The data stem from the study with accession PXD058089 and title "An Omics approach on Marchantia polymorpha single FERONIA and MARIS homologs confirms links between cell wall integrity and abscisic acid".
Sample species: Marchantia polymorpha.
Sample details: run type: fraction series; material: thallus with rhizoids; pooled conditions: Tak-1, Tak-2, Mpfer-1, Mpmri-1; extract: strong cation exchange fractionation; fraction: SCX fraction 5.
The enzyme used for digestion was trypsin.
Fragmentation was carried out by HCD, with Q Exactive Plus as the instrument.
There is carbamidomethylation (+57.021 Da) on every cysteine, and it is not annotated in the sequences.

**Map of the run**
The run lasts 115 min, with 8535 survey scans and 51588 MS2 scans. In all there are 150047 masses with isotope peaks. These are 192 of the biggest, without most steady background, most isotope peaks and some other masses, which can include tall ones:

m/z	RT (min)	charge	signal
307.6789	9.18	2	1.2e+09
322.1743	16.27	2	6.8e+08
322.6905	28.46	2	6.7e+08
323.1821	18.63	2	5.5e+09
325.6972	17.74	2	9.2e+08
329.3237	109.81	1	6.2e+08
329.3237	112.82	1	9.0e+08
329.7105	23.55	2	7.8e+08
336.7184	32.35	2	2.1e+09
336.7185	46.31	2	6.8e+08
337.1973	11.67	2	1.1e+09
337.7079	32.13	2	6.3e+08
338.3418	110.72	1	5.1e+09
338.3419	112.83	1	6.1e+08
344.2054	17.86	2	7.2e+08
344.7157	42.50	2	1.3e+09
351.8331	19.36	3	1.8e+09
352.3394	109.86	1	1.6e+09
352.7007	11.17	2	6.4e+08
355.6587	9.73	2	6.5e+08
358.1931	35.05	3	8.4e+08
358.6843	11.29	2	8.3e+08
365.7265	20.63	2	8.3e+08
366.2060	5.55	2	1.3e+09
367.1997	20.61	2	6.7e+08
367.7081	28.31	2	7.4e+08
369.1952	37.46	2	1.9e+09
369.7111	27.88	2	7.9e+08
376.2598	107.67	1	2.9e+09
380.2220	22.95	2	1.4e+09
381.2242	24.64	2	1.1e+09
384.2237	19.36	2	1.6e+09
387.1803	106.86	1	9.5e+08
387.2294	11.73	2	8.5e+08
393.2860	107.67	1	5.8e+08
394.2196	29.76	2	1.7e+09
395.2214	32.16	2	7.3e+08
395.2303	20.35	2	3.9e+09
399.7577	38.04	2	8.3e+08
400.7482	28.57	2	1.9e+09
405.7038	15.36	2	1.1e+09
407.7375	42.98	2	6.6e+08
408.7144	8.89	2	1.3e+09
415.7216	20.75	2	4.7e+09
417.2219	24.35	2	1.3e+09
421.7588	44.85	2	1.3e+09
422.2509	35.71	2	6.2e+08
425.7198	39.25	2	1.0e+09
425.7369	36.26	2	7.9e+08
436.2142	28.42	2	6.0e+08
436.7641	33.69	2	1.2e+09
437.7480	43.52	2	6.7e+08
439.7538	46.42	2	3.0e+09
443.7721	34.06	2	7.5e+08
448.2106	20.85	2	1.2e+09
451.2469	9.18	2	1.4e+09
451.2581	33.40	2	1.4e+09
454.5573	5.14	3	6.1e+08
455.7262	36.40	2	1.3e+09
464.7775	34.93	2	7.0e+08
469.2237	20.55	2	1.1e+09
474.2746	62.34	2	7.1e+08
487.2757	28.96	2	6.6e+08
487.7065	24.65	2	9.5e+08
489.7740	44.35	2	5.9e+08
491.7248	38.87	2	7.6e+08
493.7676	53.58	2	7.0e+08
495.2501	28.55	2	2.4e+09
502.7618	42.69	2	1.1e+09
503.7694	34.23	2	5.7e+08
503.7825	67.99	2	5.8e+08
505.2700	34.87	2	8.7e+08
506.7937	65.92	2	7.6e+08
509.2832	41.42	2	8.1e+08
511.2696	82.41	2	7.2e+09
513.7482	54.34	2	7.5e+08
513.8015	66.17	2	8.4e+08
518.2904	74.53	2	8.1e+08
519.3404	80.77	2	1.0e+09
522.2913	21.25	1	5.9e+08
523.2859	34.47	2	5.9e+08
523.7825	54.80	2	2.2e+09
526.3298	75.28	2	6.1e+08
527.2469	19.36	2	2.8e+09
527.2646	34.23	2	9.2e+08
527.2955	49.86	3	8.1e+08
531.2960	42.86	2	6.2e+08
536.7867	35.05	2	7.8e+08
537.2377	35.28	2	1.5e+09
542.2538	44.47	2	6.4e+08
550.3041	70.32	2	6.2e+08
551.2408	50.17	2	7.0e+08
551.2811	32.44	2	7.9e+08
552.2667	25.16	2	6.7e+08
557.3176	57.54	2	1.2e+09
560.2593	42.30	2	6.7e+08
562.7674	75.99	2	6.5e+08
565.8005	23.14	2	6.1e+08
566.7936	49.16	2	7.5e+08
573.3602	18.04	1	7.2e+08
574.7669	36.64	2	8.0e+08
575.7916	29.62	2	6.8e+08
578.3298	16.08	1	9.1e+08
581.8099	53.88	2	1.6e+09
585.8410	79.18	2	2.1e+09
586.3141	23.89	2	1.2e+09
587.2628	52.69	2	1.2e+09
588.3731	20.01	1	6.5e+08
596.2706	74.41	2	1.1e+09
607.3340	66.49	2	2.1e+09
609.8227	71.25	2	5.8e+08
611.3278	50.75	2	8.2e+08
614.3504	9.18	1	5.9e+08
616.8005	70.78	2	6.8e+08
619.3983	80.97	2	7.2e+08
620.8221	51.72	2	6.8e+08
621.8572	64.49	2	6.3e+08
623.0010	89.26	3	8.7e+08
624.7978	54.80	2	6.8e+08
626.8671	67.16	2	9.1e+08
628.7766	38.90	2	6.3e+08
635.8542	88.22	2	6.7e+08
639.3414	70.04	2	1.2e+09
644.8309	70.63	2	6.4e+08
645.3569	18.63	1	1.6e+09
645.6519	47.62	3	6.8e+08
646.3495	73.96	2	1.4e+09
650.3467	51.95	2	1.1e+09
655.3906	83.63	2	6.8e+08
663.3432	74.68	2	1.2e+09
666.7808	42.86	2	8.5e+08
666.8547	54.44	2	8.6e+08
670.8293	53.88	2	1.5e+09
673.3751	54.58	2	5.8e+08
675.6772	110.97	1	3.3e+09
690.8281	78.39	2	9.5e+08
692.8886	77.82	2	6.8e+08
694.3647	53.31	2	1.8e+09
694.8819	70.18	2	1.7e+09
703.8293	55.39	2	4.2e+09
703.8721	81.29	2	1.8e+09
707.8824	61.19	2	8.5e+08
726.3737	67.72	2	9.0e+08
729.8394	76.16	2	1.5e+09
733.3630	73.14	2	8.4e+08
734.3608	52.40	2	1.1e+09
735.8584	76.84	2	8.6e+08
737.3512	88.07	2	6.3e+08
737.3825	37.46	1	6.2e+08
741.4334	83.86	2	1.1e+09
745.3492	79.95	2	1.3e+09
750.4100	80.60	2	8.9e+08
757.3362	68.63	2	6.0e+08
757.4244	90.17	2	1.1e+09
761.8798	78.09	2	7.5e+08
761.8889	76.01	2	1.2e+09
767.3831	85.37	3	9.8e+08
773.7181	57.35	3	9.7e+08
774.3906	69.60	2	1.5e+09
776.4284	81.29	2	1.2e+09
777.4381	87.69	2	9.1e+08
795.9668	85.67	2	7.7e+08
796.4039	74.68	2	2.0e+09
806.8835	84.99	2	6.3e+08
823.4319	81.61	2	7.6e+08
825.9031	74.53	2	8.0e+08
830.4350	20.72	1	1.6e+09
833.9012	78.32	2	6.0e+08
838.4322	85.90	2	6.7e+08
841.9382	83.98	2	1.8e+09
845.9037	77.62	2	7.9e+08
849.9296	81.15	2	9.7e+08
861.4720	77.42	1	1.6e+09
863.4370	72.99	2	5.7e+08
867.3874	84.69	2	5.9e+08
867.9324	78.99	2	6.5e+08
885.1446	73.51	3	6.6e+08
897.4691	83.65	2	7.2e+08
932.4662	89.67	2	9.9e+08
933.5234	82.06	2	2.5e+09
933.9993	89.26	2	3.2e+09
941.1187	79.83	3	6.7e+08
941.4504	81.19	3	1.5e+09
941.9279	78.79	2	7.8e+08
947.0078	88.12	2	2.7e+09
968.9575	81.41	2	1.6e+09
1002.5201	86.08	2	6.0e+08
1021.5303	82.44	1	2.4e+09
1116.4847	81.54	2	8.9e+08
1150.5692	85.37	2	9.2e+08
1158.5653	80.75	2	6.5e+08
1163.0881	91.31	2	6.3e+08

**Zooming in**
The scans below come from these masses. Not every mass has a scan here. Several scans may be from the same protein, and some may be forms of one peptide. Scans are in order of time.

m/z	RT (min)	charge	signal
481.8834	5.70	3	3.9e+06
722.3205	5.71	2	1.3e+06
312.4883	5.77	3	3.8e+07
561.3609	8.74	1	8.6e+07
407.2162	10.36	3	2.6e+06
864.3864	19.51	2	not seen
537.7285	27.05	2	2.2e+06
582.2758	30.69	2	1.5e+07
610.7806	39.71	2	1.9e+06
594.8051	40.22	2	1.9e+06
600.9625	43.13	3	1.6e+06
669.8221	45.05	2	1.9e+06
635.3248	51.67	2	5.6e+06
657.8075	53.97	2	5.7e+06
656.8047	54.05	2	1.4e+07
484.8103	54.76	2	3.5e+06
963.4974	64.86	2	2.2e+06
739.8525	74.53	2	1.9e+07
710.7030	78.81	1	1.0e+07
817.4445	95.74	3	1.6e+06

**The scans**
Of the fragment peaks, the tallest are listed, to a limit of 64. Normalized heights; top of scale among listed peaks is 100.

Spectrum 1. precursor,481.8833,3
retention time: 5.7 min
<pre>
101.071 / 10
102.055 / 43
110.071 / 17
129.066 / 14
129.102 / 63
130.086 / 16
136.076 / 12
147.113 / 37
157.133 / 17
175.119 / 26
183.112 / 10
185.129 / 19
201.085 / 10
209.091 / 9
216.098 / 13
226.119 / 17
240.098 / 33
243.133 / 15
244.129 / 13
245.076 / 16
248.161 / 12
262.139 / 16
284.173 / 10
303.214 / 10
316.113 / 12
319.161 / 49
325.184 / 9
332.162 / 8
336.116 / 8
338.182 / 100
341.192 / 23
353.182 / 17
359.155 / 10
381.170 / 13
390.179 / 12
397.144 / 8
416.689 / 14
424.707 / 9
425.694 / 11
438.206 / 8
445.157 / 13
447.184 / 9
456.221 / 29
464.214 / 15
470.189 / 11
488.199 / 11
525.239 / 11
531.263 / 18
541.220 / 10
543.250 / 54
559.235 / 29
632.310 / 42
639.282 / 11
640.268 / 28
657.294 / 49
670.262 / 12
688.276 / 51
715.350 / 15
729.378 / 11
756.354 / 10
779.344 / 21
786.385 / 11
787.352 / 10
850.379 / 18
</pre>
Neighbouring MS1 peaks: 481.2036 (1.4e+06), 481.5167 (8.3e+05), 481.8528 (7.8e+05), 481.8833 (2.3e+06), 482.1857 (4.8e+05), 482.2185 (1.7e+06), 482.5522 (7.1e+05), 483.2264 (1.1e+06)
Fragment assignments: y1 = 147.113, y2 = 284.173, y3 = 341.192, y4 = 456.221, y5 = 543.250, y6 = 657.294, y7 = 756.354, b2 = 244.129, b3 = 359.155, b4 = 488.199, b5 = 559.235, b6 = 688.276, b7 = 787.352, y1-H2O = 129.102, y1-NH3 = 130.086, y4-H2O = 438.206, y5-H2O = 525.239, y6-H2O = 639.282, y6-NH3 = 640.268, b2-H2O = 226.119, b4-H2O = 470.189, b5-H2O = 541.220, b6-H2O = 670.262, int DEA = 316.113, int SN(deam)GH = 397.144, int DEAE = 445.157, imm E = 102.055, imm H = 110.071
Ranked matches:
  DKDEAEVNSN(deam)GHK 0.99

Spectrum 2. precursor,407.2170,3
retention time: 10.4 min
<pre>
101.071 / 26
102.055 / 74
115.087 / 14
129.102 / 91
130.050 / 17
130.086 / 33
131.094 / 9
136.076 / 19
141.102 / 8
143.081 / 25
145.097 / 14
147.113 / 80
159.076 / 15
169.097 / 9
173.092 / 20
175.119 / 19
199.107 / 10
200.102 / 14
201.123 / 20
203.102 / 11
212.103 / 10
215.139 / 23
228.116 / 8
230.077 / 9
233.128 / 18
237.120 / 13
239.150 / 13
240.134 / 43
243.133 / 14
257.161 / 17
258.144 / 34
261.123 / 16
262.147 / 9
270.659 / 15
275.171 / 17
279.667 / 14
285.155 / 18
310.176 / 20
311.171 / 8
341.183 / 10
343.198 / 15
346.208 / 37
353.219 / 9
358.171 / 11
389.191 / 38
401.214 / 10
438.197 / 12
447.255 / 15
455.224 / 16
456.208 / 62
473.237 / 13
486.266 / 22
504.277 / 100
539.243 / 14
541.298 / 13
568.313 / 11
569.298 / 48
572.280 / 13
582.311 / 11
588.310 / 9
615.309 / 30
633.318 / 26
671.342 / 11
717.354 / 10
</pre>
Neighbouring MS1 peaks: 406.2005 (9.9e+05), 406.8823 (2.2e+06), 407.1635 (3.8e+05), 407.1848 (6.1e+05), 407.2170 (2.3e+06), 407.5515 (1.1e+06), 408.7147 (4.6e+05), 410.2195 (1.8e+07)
Fragment assignments: y1 = 147.113, y2 = 275.171, y3 = 346.208, y4 = 447.255, y5 = 504.277, y6 = 633.318, b2 = 257.161, b4 = 473.237, b4(2+) = 237.120, y1-H2O = 129.102, y1-NH3 = 130.086, y2-NH3 = 258.144, y5-H2O = 486.266, y6-H2O = 615.309, b2-H2O = 239.150, b2-NH3 = 240.134, b3-NH3 = 341.183, b4-H2O = 455.224, b4-NH3 = 456.208, b4-H2O(2+) = 228.116, b5-H2O = 568.313, a1 = 101.071, int TA-CO = 145.097, int GT = 159.076, int TA = 173.092, int AQ = 200.102, int LE-CO = 215.139, int LE = 243.133, int GTAQ = 358.171, imm E = 102.055
Ranked matches:
  QKTDLEGTAQK at M+1 0.99

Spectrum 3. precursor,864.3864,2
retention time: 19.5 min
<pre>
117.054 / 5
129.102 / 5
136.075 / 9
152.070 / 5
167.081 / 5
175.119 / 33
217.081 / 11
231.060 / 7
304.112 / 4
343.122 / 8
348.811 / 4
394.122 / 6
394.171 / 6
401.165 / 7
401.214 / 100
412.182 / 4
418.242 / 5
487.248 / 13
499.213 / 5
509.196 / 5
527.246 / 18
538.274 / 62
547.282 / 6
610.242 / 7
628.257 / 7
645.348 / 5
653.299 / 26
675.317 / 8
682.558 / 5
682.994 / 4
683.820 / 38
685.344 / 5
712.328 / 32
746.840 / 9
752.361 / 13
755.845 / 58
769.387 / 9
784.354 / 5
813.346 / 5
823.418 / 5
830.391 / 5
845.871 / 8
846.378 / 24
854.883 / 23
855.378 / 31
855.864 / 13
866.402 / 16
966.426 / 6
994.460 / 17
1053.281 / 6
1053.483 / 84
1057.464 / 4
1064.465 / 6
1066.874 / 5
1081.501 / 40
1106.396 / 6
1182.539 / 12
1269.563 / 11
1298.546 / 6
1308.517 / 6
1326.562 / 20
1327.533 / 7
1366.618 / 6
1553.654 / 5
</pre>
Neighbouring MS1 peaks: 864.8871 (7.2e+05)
Fragment assignments: y1 = 175.119, y3 = 401.214, y4 = 538.274, y5 = 653.299, y6 = 752.361, y7 = 866.402, y8 = 994.460, y9 = 1081.501, y10 = 1182.539, y11 = 1269.563, y12 = 1366.618, y12(2+) = 683.820, y13(2+) = 712.328, y14(2+) = 755.845, y15(2+) = 813.346, b2 = 217.081, b3 = 304.112, b13 = 1326.562, y9-NH3 = 1064.465, y12-NH3(2+) = 675.317, y14-H2O(2+) = 746.840, b4-H2O = 343.122, b7-H2O = 628.257, b11-NH3 = 1057.464, a13 = 1298.546, precursor-H2O(2+) = 854.883, precursor-NH3(2+) = 855.378
Ranked matches:
  TDSGPSTSQNVDHPER at M+1 0.99

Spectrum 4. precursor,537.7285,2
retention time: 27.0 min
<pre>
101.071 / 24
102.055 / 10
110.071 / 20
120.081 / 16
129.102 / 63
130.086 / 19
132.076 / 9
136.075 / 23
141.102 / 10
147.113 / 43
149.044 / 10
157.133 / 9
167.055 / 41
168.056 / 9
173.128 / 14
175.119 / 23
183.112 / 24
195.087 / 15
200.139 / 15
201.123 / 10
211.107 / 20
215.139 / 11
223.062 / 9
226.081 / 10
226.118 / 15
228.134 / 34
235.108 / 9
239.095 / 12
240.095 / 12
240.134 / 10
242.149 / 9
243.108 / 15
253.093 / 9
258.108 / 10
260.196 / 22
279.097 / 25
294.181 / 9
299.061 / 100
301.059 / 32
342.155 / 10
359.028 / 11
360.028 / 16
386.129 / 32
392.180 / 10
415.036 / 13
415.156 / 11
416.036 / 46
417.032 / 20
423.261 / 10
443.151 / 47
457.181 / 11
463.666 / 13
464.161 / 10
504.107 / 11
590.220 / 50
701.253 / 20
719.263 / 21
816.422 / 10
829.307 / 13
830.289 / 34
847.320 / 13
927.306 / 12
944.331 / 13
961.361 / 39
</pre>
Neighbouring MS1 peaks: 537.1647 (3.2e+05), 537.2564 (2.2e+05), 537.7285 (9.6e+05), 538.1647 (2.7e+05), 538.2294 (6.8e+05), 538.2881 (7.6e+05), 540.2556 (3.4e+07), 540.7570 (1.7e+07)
Fragment assignments: y3 = 386.129, y4 = 443.151, y5 = 590.220, y6 = 719.263, y7 = 847.320, y8 = 961.361, b2 = 228.134, y6-H2O = 701.253, y7-H2O = 829.307, y7-NH3 = 830.289, y7-H2O(2+) = 415.156, y8-NH3 = 944.331, b2-NH3 = 211.107, a2 = 200.139, int FGH = 342.155, int FGHD = 457.181, imm Q = 101.071, imm E = 102.055, imm H = 110.071, imm F = 120.081
Ranked matches:
  INQEFGHDD 0.99

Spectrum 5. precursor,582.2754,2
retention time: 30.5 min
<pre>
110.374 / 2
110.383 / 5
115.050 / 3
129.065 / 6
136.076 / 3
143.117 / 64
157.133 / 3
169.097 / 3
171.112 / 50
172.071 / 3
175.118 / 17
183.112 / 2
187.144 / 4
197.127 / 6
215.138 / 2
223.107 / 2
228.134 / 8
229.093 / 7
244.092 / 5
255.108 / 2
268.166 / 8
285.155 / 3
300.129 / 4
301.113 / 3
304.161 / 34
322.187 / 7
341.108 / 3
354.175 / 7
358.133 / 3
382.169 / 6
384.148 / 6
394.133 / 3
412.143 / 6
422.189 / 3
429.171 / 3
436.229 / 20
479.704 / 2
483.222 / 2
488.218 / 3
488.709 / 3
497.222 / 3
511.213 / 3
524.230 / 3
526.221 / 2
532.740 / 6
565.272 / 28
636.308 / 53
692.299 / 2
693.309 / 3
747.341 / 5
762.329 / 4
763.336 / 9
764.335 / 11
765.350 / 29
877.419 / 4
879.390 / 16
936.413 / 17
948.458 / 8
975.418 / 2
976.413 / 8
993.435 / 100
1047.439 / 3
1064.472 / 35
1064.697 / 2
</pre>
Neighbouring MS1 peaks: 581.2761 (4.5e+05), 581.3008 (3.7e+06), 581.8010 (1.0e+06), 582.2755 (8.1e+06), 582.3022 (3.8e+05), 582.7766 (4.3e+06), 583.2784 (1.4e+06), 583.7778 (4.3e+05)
Fragment assignments: y1 = 175.118, y2 = 322.187, y3 = 436.229, y4 = 565.272, y5 = 636.308, y6 = 765.350, y7 = 879.390, y8 = 936.413, y9 = 993.435, y9(2+) = 497.222, y10 = 1064.472, y10(2+) = 532.740, b2 = 171.112, b3 = 228.134, b4 = 285.155, y6-H2O = 747.341, y9-H2O = 975.418, y9-NH3 = 976.413, y9-H2O(2+) = 488.218, y9-NH3(2+) = 488.709, y10-NH3 = 1047.439, y10-NH3(2+) = 524.230, b5-NH3 = 382.169, b6-NH3 = 511.213, a2 = 143.117, int GG = 115.050, int AG = 129.065, int GN = 172.071, int GGN = 229.093, int NE = 244.092, int AGGN = 300.129, int GNE = 301.113, int GGNE = 358.133
Ranked matches:
  VAGGNEAENFR 0.99

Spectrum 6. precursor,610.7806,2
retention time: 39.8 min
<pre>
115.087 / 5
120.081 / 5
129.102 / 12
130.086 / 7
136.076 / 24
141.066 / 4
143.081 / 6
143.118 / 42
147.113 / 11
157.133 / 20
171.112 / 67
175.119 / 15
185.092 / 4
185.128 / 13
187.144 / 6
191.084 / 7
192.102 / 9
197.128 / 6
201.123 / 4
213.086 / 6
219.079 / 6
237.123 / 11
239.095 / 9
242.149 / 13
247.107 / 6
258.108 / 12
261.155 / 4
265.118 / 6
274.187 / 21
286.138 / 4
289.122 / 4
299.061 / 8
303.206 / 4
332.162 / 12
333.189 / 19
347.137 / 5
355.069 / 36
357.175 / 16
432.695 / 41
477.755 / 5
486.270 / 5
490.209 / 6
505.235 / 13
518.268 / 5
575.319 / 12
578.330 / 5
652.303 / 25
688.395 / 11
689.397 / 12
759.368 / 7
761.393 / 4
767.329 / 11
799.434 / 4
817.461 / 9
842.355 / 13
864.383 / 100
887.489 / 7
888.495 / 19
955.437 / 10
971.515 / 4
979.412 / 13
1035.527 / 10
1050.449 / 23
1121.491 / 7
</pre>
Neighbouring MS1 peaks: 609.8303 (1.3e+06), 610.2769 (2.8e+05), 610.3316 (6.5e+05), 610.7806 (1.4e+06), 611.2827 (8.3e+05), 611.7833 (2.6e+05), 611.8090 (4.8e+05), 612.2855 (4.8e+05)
Fragment assignments: y1 = 175.119, y3 = 333.189, y5 = 505.235, y6 = 652.303, y7 = 767.329, y8 = 864.383, y8(2+) = 432.695, y9 = 979.412, y9(2+) = 490.209, y10 = 1050.449, y11 = 1121.491, b2 = 171.112, b3 = 242.149, b4 = 357.175, a2 = 143.118, int AA-CO = 115.087, int AA = 143.081, int DP-CO = 185.092, int DP = 213.086, int AAD = 258.108, imm F = 120.081
Ranked matches:
  VAADPDFGDGTR 0.99

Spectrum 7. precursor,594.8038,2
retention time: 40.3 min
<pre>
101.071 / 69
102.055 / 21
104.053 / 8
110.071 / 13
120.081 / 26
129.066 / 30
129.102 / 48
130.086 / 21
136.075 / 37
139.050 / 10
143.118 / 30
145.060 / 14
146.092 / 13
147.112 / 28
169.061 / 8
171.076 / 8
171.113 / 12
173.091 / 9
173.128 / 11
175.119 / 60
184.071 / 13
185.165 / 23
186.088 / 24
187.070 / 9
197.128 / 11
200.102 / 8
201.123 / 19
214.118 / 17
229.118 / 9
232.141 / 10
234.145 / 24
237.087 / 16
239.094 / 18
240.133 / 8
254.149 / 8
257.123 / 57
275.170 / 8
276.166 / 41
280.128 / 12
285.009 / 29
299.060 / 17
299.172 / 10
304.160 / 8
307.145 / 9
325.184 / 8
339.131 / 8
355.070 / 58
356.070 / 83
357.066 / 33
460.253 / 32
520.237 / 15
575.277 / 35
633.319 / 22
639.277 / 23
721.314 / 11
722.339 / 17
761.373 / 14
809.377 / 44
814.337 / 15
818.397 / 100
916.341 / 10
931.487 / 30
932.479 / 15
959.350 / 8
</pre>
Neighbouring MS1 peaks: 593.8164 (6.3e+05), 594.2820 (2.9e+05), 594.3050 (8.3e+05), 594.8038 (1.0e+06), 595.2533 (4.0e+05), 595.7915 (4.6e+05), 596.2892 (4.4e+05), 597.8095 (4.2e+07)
Fragment assignments: y1 = 175.119, y2 = 276.166, y4 = 520.237, y5 = 633.319, y6 = 761.373, y7 = 818.397, y8 = 931.487, b2 = 129.066, b3 = 257.123, a2 = 101.071, int GQI = 299.172, imm E = 102.055
Ranked matches:
  AGQIGQLEDTR at M+1 0.99

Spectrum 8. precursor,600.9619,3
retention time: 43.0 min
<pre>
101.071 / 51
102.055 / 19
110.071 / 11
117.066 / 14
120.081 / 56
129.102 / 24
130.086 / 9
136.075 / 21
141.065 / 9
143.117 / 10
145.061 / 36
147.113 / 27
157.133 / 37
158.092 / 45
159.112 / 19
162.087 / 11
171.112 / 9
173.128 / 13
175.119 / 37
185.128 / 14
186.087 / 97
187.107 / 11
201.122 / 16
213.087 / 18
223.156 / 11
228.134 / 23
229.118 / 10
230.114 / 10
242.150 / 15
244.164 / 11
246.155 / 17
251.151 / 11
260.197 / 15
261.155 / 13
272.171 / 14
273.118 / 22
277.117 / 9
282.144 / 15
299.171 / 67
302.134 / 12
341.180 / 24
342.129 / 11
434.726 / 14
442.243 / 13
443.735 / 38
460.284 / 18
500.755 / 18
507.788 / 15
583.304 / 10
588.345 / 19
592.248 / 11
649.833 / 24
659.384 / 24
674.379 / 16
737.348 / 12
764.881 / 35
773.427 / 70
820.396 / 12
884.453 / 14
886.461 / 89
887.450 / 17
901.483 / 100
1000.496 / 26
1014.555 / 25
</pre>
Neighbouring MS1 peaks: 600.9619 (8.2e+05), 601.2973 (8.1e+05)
Fragment assignments: y1 = 147.113, y5 = 674.379, y7 = 886.461, y7(2+) = 443.735, y8 = 1000.496, y8(2+) = 500.755, y11(2+) = 649.833, y13(2+) = 764.881, b2 = 145.061, b3 = 273.118, y1-H2O = 129.102, y1-NH3 = 130.086, y7-H2O(2+) = 434.726, y14-NH3(2+) = 820.396, a2 = 117.066, int TEA = 302.134, int PDE = 342.129, imm Q = 101.071, imm E = 102.055
Ranked matches:
  SGQTEANLNPDEELRK 0.90
Probably mixed in: NAIQNAQTLAR (2+), giving y1 = 175.119, b2 = 186.087, y2 = 246.155, b3 = 299.171, y4 = 460.284, y5 = 588.345, y6 = 659.384, y7 = 773.427, y8 = 901.483

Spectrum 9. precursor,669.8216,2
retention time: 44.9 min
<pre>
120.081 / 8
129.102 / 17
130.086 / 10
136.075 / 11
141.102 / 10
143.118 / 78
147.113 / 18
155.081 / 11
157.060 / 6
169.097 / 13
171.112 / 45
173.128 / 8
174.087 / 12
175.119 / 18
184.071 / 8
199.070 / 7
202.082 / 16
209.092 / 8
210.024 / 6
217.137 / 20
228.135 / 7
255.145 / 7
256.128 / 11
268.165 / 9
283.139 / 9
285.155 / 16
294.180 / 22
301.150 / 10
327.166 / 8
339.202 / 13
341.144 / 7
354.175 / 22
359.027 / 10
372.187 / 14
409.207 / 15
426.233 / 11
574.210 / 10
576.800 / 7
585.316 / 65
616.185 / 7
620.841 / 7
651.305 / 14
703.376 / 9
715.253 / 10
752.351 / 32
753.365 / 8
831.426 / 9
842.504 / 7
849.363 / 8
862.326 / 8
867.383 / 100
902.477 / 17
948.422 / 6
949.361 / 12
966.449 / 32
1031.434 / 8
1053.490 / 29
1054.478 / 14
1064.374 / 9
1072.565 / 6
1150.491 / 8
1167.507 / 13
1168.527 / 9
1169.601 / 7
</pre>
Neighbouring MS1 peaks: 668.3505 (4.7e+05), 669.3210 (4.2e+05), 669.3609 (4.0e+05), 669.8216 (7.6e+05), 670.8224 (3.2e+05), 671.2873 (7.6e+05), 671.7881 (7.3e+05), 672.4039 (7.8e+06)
Fragment assignments: y1 = 147.113, y2 = 294.180, y3 = 409.207, y5 = 651.305, y6 = 752.351, y7 = 867.383, y8 = 966.449, y9 = 1053.490, b2 = 171.112, b3 = 285.155, b4 = 372.187, y1-H2O = 129.102, y1-NH3 = 130.086, y7-H2O = 849.363, y10-NH3 = 1150.491, b4-H2O = 354.175, a2 = 143.118, int NS-CO = 174.087, int NS-H2O = 184.071, int NS = 202.082, int LN = 228.135, int NSV-H2O = 283.139, int NSV = 301.150, imm F = 120.081
Ranked matches:
  GLNSVDTNQDFK at M+1 0.99

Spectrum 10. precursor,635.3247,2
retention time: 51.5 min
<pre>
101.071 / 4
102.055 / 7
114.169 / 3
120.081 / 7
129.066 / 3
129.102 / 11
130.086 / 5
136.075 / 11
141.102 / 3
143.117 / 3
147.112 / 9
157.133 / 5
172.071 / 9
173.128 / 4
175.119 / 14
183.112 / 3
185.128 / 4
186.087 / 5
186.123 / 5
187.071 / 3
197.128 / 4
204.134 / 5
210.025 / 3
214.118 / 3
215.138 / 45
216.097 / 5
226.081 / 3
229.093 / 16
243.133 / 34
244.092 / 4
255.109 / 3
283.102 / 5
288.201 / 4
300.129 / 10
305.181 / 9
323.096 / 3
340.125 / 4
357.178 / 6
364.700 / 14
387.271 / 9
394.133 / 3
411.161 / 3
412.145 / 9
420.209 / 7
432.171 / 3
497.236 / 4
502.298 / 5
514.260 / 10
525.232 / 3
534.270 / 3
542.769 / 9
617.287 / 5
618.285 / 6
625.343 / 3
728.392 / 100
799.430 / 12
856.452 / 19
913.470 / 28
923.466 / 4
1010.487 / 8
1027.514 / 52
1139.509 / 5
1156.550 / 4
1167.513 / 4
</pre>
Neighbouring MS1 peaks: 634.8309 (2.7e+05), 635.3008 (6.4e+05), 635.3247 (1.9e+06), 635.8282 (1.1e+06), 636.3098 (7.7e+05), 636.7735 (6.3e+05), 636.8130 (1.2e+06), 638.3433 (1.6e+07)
Fragment assignments: y1 = 175.119, y2 = 288.201, y3 = 387.271, y4 = 502.298, y6 = 728.392, y6(2+) = 364.700, y7 = 799.430, y8 = 856.452, y9 = 913.470, y10 = 1027.514, y10(2+) = 514.260, y11 = 1156.550, b2 = 243.133, b3 = 357.178, y10-NH3 = 1010.487, b6-NH3 = 525.232, a2 = 215.138, int GA-CO = 101.071, int GA = 129.066, int NG = 172.071, int GGA = 186.087, int EN-CO = 216.097, int EN-H2O = 226.081, int NGG = 229.093, int EN = 244.092, int NGGA = 300.129, imm E = 102.055
Ranked matches:
  LENGGAPEDVLR 0.99

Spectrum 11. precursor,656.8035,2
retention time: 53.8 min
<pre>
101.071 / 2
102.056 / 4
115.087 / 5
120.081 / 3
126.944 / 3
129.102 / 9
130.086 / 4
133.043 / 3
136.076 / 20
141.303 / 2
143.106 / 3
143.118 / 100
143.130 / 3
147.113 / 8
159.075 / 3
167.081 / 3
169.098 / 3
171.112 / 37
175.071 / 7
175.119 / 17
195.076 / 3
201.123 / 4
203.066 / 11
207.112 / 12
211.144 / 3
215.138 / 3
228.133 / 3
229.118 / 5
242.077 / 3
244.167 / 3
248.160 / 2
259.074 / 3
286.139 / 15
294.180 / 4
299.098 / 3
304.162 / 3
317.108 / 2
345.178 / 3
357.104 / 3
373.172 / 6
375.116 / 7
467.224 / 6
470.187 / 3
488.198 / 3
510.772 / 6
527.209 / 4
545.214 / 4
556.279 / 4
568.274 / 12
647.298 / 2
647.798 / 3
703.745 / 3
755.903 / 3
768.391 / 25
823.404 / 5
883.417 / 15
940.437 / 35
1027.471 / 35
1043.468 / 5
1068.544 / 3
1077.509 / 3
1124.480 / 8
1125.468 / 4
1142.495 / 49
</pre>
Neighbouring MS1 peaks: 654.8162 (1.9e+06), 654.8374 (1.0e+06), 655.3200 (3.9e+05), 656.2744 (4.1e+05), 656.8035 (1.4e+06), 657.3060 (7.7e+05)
Fragment assignments: y1 = 175.119, y2 = 304.162, y3 = 467.224, y4 = 568.274, y6 = 768.391, y7 = 883.417, y8 = 940.437, y9 = 1027.471, y10 = 1142.495, b2 = 171.112, b3 = 286.139, b4 = 373.172, b6 = 545.214, y10-H2O = 1124.480, y10-NH3 = 1125.468, b6-H2O = 527.209, a2 = 143.118, a4 = 345.178, precursor-H2O(2+) = 647.798, int DS-CO = 175.071, int LS = 201.123, int DS = 203.066, int ID = 229.118, int DSGD = 375.116, imm E = 102.056, imm Y = 136.076
Ranked matches:
  GIDSGDLSTYER 0.99

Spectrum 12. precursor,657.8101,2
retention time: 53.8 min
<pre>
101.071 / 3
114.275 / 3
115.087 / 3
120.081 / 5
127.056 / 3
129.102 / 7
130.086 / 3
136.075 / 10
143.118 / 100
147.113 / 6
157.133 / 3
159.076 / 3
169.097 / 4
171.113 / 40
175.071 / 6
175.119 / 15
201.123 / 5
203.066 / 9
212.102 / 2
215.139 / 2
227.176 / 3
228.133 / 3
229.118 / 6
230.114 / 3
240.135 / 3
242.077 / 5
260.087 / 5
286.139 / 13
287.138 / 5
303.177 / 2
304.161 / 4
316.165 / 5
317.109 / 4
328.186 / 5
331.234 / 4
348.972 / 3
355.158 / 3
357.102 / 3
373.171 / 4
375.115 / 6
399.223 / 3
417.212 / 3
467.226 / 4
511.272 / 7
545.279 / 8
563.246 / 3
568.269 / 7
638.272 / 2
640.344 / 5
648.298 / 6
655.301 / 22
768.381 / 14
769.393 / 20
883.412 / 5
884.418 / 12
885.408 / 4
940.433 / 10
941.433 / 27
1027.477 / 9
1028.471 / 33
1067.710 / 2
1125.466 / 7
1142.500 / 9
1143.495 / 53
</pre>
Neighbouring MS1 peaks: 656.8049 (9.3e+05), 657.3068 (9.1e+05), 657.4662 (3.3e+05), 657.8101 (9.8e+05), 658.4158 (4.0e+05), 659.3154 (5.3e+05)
Fragment assignments: y1 = 175.119, y2 = 304.161, y3 = 467.226, y4 = 568.269, y5 = 655.301, y6 = 768.381, y7 = 883.412, y8 = 940.433, y9 = 1027.477, y10 = 1142.500, b2 = 171.113, b3 = 286.139, b4 = 373.171, y2-NH3 = 287.138, y5-NH3 = 638.272, y10-NH3 = 1125.466, y10-NH3(2+) = 563.246, b4-H2O = 355.158, a2 = 143.118, precursor-NH3(2+) = 648.298, int DS-CO = 175.071, int LS = 201.123, int DS = 203.066, int ID = 229.118, int DSG-H2O = 242.077, int DSG = 260.087, int DSGD = 375.115, imm Y = 136.075, y7 isotope = 884.418, y8 isotope = 941.433, y9 isotope = 1028.471, y10 isotope = 1143.495
Ranked matches:
  GIDSGDLSTYER at M+2 0.99

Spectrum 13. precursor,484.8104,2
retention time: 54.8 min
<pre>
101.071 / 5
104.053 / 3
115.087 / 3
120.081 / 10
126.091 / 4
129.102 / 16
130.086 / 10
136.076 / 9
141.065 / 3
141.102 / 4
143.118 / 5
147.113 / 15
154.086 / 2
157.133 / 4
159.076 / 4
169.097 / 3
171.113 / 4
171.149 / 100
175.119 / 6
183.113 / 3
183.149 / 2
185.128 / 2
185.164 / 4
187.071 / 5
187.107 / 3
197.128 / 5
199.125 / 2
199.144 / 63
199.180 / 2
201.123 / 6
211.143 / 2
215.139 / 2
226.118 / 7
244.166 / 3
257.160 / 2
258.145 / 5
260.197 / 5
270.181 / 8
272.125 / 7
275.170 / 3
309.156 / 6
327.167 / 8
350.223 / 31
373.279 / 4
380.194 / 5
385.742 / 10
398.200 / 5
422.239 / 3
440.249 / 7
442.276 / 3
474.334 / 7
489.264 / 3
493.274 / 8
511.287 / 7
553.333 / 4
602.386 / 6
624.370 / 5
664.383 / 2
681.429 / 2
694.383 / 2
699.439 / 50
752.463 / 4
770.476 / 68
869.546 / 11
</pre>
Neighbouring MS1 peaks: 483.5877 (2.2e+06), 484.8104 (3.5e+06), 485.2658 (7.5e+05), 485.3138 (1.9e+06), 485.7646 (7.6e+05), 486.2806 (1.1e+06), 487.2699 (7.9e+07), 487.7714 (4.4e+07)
Fragment assignments: y1 = 147.113, y2 = 260.197, y3 = 373.279, y5 = 602.386, y6 = 699.439, y6(2+) = 350.223, y7 = 770.476, y7(2+) = 385.742, y8 = 869.546, b2 = 199.144, b3 = 270.181, y1-H2O = 129.102, y1-NH3 = 130.086, y6-H2O = 681.429, y7-H2O = 752.463, a2 = 171.149, int AP-CO = 141.102, int VA-CO = 143.118, int AP = 169.097, int VA = 171.113, int TI-H2O = 197.128, int TI = 215.139, int PQ = 226.118, int PQT-H2O = 309.156, int PQT = 327.167, int APQT = 398.200, int PQTI = 440.249, int PQTIL = 553.333, imm Q = 101.071
Ranked matches:
  VVAPQTILK 0.99

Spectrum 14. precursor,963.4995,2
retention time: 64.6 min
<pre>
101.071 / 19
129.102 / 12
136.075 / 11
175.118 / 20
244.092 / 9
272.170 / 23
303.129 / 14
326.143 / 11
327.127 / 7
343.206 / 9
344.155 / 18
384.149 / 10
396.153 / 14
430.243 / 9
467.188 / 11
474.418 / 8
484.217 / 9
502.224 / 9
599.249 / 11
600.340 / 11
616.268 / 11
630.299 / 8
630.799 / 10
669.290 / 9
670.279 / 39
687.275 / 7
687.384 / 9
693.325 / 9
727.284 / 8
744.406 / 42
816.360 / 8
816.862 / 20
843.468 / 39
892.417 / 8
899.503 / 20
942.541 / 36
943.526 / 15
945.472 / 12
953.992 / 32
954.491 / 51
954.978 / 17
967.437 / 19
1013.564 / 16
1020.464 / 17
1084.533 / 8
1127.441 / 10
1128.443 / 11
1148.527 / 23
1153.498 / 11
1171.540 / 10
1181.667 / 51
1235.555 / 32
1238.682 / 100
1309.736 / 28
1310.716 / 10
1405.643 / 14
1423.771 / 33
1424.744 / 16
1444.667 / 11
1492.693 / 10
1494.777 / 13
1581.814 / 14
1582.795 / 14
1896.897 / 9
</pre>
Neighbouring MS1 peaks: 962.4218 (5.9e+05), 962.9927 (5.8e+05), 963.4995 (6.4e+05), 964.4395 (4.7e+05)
Fragment assignments: y1 = 175.118, y2 = 272.170, y3 = 343.206, y4 = 430.243, y6 = 600.340, y7 = 687.384, y8 = 744.406, y9 = 843.468, y10 = 942.541, y11 = 1013.564, y13 = 1181.667, y14 = 1238.682, y15 = 1309.736, y16 = 1423.771, y17 = 1494.777, y18 = 1581.814, b3 = 344.155, b5 = 502.224, b6 = 616.268, b18 = 1582.795, b3-H2O = 326.143, b3-NH3 = 327.127, b5-H2O = 484.217, b6-NH3 = 599.249, b7-H2O = 669.290, b7-NH3 = 670.279, a1 = 101.071, precursor-H2O(2+) = 953.992, precursor-NH3(2+) = 954.491, int SQS = 303.129
Ranked matches:
  QSQSANAGPAAVVGSGLSAPR at M+1 0.99

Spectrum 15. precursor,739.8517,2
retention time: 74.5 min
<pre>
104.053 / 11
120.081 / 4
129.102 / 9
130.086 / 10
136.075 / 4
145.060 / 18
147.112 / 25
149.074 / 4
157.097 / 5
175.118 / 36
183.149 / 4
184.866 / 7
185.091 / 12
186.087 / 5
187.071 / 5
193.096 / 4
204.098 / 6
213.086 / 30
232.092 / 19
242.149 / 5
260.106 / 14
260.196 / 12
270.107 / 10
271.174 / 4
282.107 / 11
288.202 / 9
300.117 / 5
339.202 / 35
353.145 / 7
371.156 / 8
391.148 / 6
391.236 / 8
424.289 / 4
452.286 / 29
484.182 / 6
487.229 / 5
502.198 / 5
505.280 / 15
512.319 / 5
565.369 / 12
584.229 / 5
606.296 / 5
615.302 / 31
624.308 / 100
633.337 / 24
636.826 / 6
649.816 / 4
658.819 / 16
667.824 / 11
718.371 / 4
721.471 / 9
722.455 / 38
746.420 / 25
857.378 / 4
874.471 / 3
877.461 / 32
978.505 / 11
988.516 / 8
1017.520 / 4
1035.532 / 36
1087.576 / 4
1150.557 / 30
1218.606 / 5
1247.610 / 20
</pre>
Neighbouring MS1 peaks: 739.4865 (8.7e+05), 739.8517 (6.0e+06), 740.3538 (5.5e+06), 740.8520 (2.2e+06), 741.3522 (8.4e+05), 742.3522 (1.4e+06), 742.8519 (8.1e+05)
Fragment assignments: y1 = 147.112, y2 = 260.196, y3 = 391.236, y4 = 505.280, y5 = 633.337, y6 = 746.420, y7 = 877.461, y8 = 978.505, y9 = 1035.532, y10 = 1150.557, y11 = 1247.610, y11(2+) = 624.308, y12(2+) = 667.824, b2 = 145.060, b3 = 232.092, y1-H2O = 129.102, y1-NH3 = 130.086, y9-H2O = 1017.520, y11-H2O(2+) = 615.302, y12-H2O(2+) = 658.819, b7-H2O = 584.229, a3 = 204.098, int SP-CO = 157.097, int SP = 185.091, int PD = 213.086, int IQ = 242.149, int PDG = 270.107, int SPD-H2O = 282.107, int SPD = 300.117, int PDGT = 371.156, int MIQN = 487.229, int PDGTM = 502.198, imm M = 104.053
Ranked matches:
  SGSPDGTMIQNMIK 0.99

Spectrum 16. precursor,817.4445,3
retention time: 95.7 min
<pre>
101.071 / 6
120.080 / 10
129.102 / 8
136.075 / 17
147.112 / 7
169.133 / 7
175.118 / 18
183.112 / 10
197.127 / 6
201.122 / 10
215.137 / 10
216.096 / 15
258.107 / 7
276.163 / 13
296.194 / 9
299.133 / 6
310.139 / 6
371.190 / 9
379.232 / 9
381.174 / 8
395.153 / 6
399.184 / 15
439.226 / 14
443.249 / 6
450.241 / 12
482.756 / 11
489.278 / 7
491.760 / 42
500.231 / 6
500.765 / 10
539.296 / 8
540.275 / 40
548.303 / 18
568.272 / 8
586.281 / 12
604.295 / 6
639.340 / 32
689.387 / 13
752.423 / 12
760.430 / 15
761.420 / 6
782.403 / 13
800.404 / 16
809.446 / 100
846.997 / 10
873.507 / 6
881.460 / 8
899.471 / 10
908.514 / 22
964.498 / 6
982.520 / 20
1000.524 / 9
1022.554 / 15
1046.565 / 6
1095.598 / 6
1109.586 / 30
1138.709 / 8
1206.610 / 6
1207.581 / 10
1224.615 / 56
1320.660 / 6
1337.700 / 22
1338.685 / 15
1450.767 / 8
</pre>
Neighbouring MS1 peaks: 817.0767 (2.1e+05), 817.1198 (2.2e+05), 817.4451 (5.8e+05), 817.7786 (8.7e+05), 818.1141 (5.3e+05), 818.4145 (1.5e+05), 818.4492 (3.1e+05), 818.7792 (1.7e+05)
Fragment assignments: y1 = 175.118, y2 = 276.163, y3 = 439.226, y4 = 540.275, y5 = 639.340, y6 = 752.423, y7 = 809.446, y8 = 908.514, y9 = 1022.554, y10 = 1109.586, y11 = 1224.615, y12 = 1337.700, y13 = 1450.767, b2 = 216.096, b6 = 604.295, b8 = 800.404, b9 = 899.471, b10 = 1000.524, y11-H2O = 1206.610, y11-NH3 = 1207.581, y12-NH3 = 1320.660, b3-H2O = 299.133, b4-NH3 = 399.184, b5-NH3 = 500.231, b6-H2O = 586.281, b8-H2O = 782.403, b9-H2O = 881.460, b10-H2O = 982.520, b11-H2O = 1095.598, a1 = 101.071, int PV-CO = 169.133, int TV-H2O = 183.112, int PV = 197.127, int TV = 201.122, int TL = 215.137, int PVV = 296.194, int TLLD = 443.249, imm Y = 136.075
Ranked matches:
  QSTVTSPVVTLLDSNVGLVTYTR 0.99

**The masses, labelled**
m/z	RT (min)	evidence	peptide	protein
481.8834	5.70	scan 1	DKDEAEVNSN(deam)GHK	Myosin motor domain-containing protein (A0AAF6B3Z5)
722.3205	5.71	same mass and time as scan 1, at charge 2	DKDEAEVNSN(deam)GHK	Myosin motor domain-containing protein (A0AAF6B3Z5)
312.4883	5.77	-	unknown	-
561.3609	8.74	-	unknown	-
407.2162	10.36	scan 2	QKTDLEGTAQK at M+1	Ubiquitin-like domain-containing protein (A0AAF6C1J3)
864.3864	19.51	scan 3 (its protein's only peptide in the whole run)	TDSGPSTSQNVDHPER at M+1	DUF4408 domain-containing protein (A0AAF6ATF8) (rests on one peptide)
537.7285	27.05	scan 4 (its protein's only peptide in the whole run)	INQEFGHDD	DUF4408 domain-containing protein (A0AAF6ATF8) (rests on one peptide)
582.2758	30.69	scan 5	VAGGNEAENFR	UMP-CMP kinase (A0A176WCD6)
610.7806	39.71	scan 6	VAADPDFGDGTR	Ubiquitin-like domain-containing protein (A0AAF6C1J3)
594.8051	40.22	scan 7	AGQIGQLEDTR at M+1	Myosin motor domain-containing protein (A0AAF6B3Z5)
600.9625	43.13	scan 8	SGQTEANLNPDEELRK	Myosin motor domain-containing protein (A0AAF6B3Z5)
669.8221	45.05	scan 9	GLNSVDTNQDFK at M+1	Ubiquitin-like domain-containing protein (A0AAF6C1J3)
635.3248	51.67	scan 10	LENGGAPEDVLR	Ubiquitin-like domain-containing protein (A0AAF6C1J3)
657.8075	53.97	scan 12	GIDSGDLSTYER at M+2	UMP-CMP kinase (A0A176WCD6)
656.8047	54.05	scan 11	GIDSGDLSTYER	UMP-CMP kinase (A0A176WCD6)
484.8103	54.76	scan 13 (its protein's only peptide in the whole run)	VVAPQTILK	Fe2OG dioxygenase domain-containing protein (A0A176WCB5) (rests on one peptide)
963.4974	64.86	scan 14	QSQSANAGPAAVVGSGLSAPR at M+1	Ubiquitin-like domain-containing protein (A0AAF6C1J3)
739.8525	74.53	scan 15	SGSPDGTMIQNMIK	UMP-CMP kinase (A0A176WCD6)
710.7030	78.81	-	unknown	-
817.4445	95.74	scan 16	QSTVTSPVVTLLDSNVGLVTYTR	UMP-CMP kinase (A0A176WCD6)

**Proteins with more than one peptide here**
- Scans 1, 7 and 8: 3 peptides of Myosin motor domain-containing protein (Mp_3g23480, A0AAF6B3Z5). These scans cover residues 133-145, 915-925 and 1304-1319 of its 1365 residues.
- Scans 2, 6, 9, 10 and 14: 5 peptides of Ubiquitin-like domain-containing protein (Mp_7g19730, A0AAF6C1J3). These scans cover residues 897-908, 962-982, 1223-1245 and 1295-1306 of its 1326 residues.
- Scans 3 and 4: 2 peptides of DUF4408 domain-containing protein (Mp_1g23370, A0AAF6ATF8). These scans cover residues 777-792 and 856-864 of its 864 residues.
- Scans 5, 11, 12, 15 and 16: 4 peptides of UMP-CMP kinase (AXG93_2265s1060, A0A176WCD6). These scans cover residues 155-168, 311-322 and 354-387 of its 555 residues.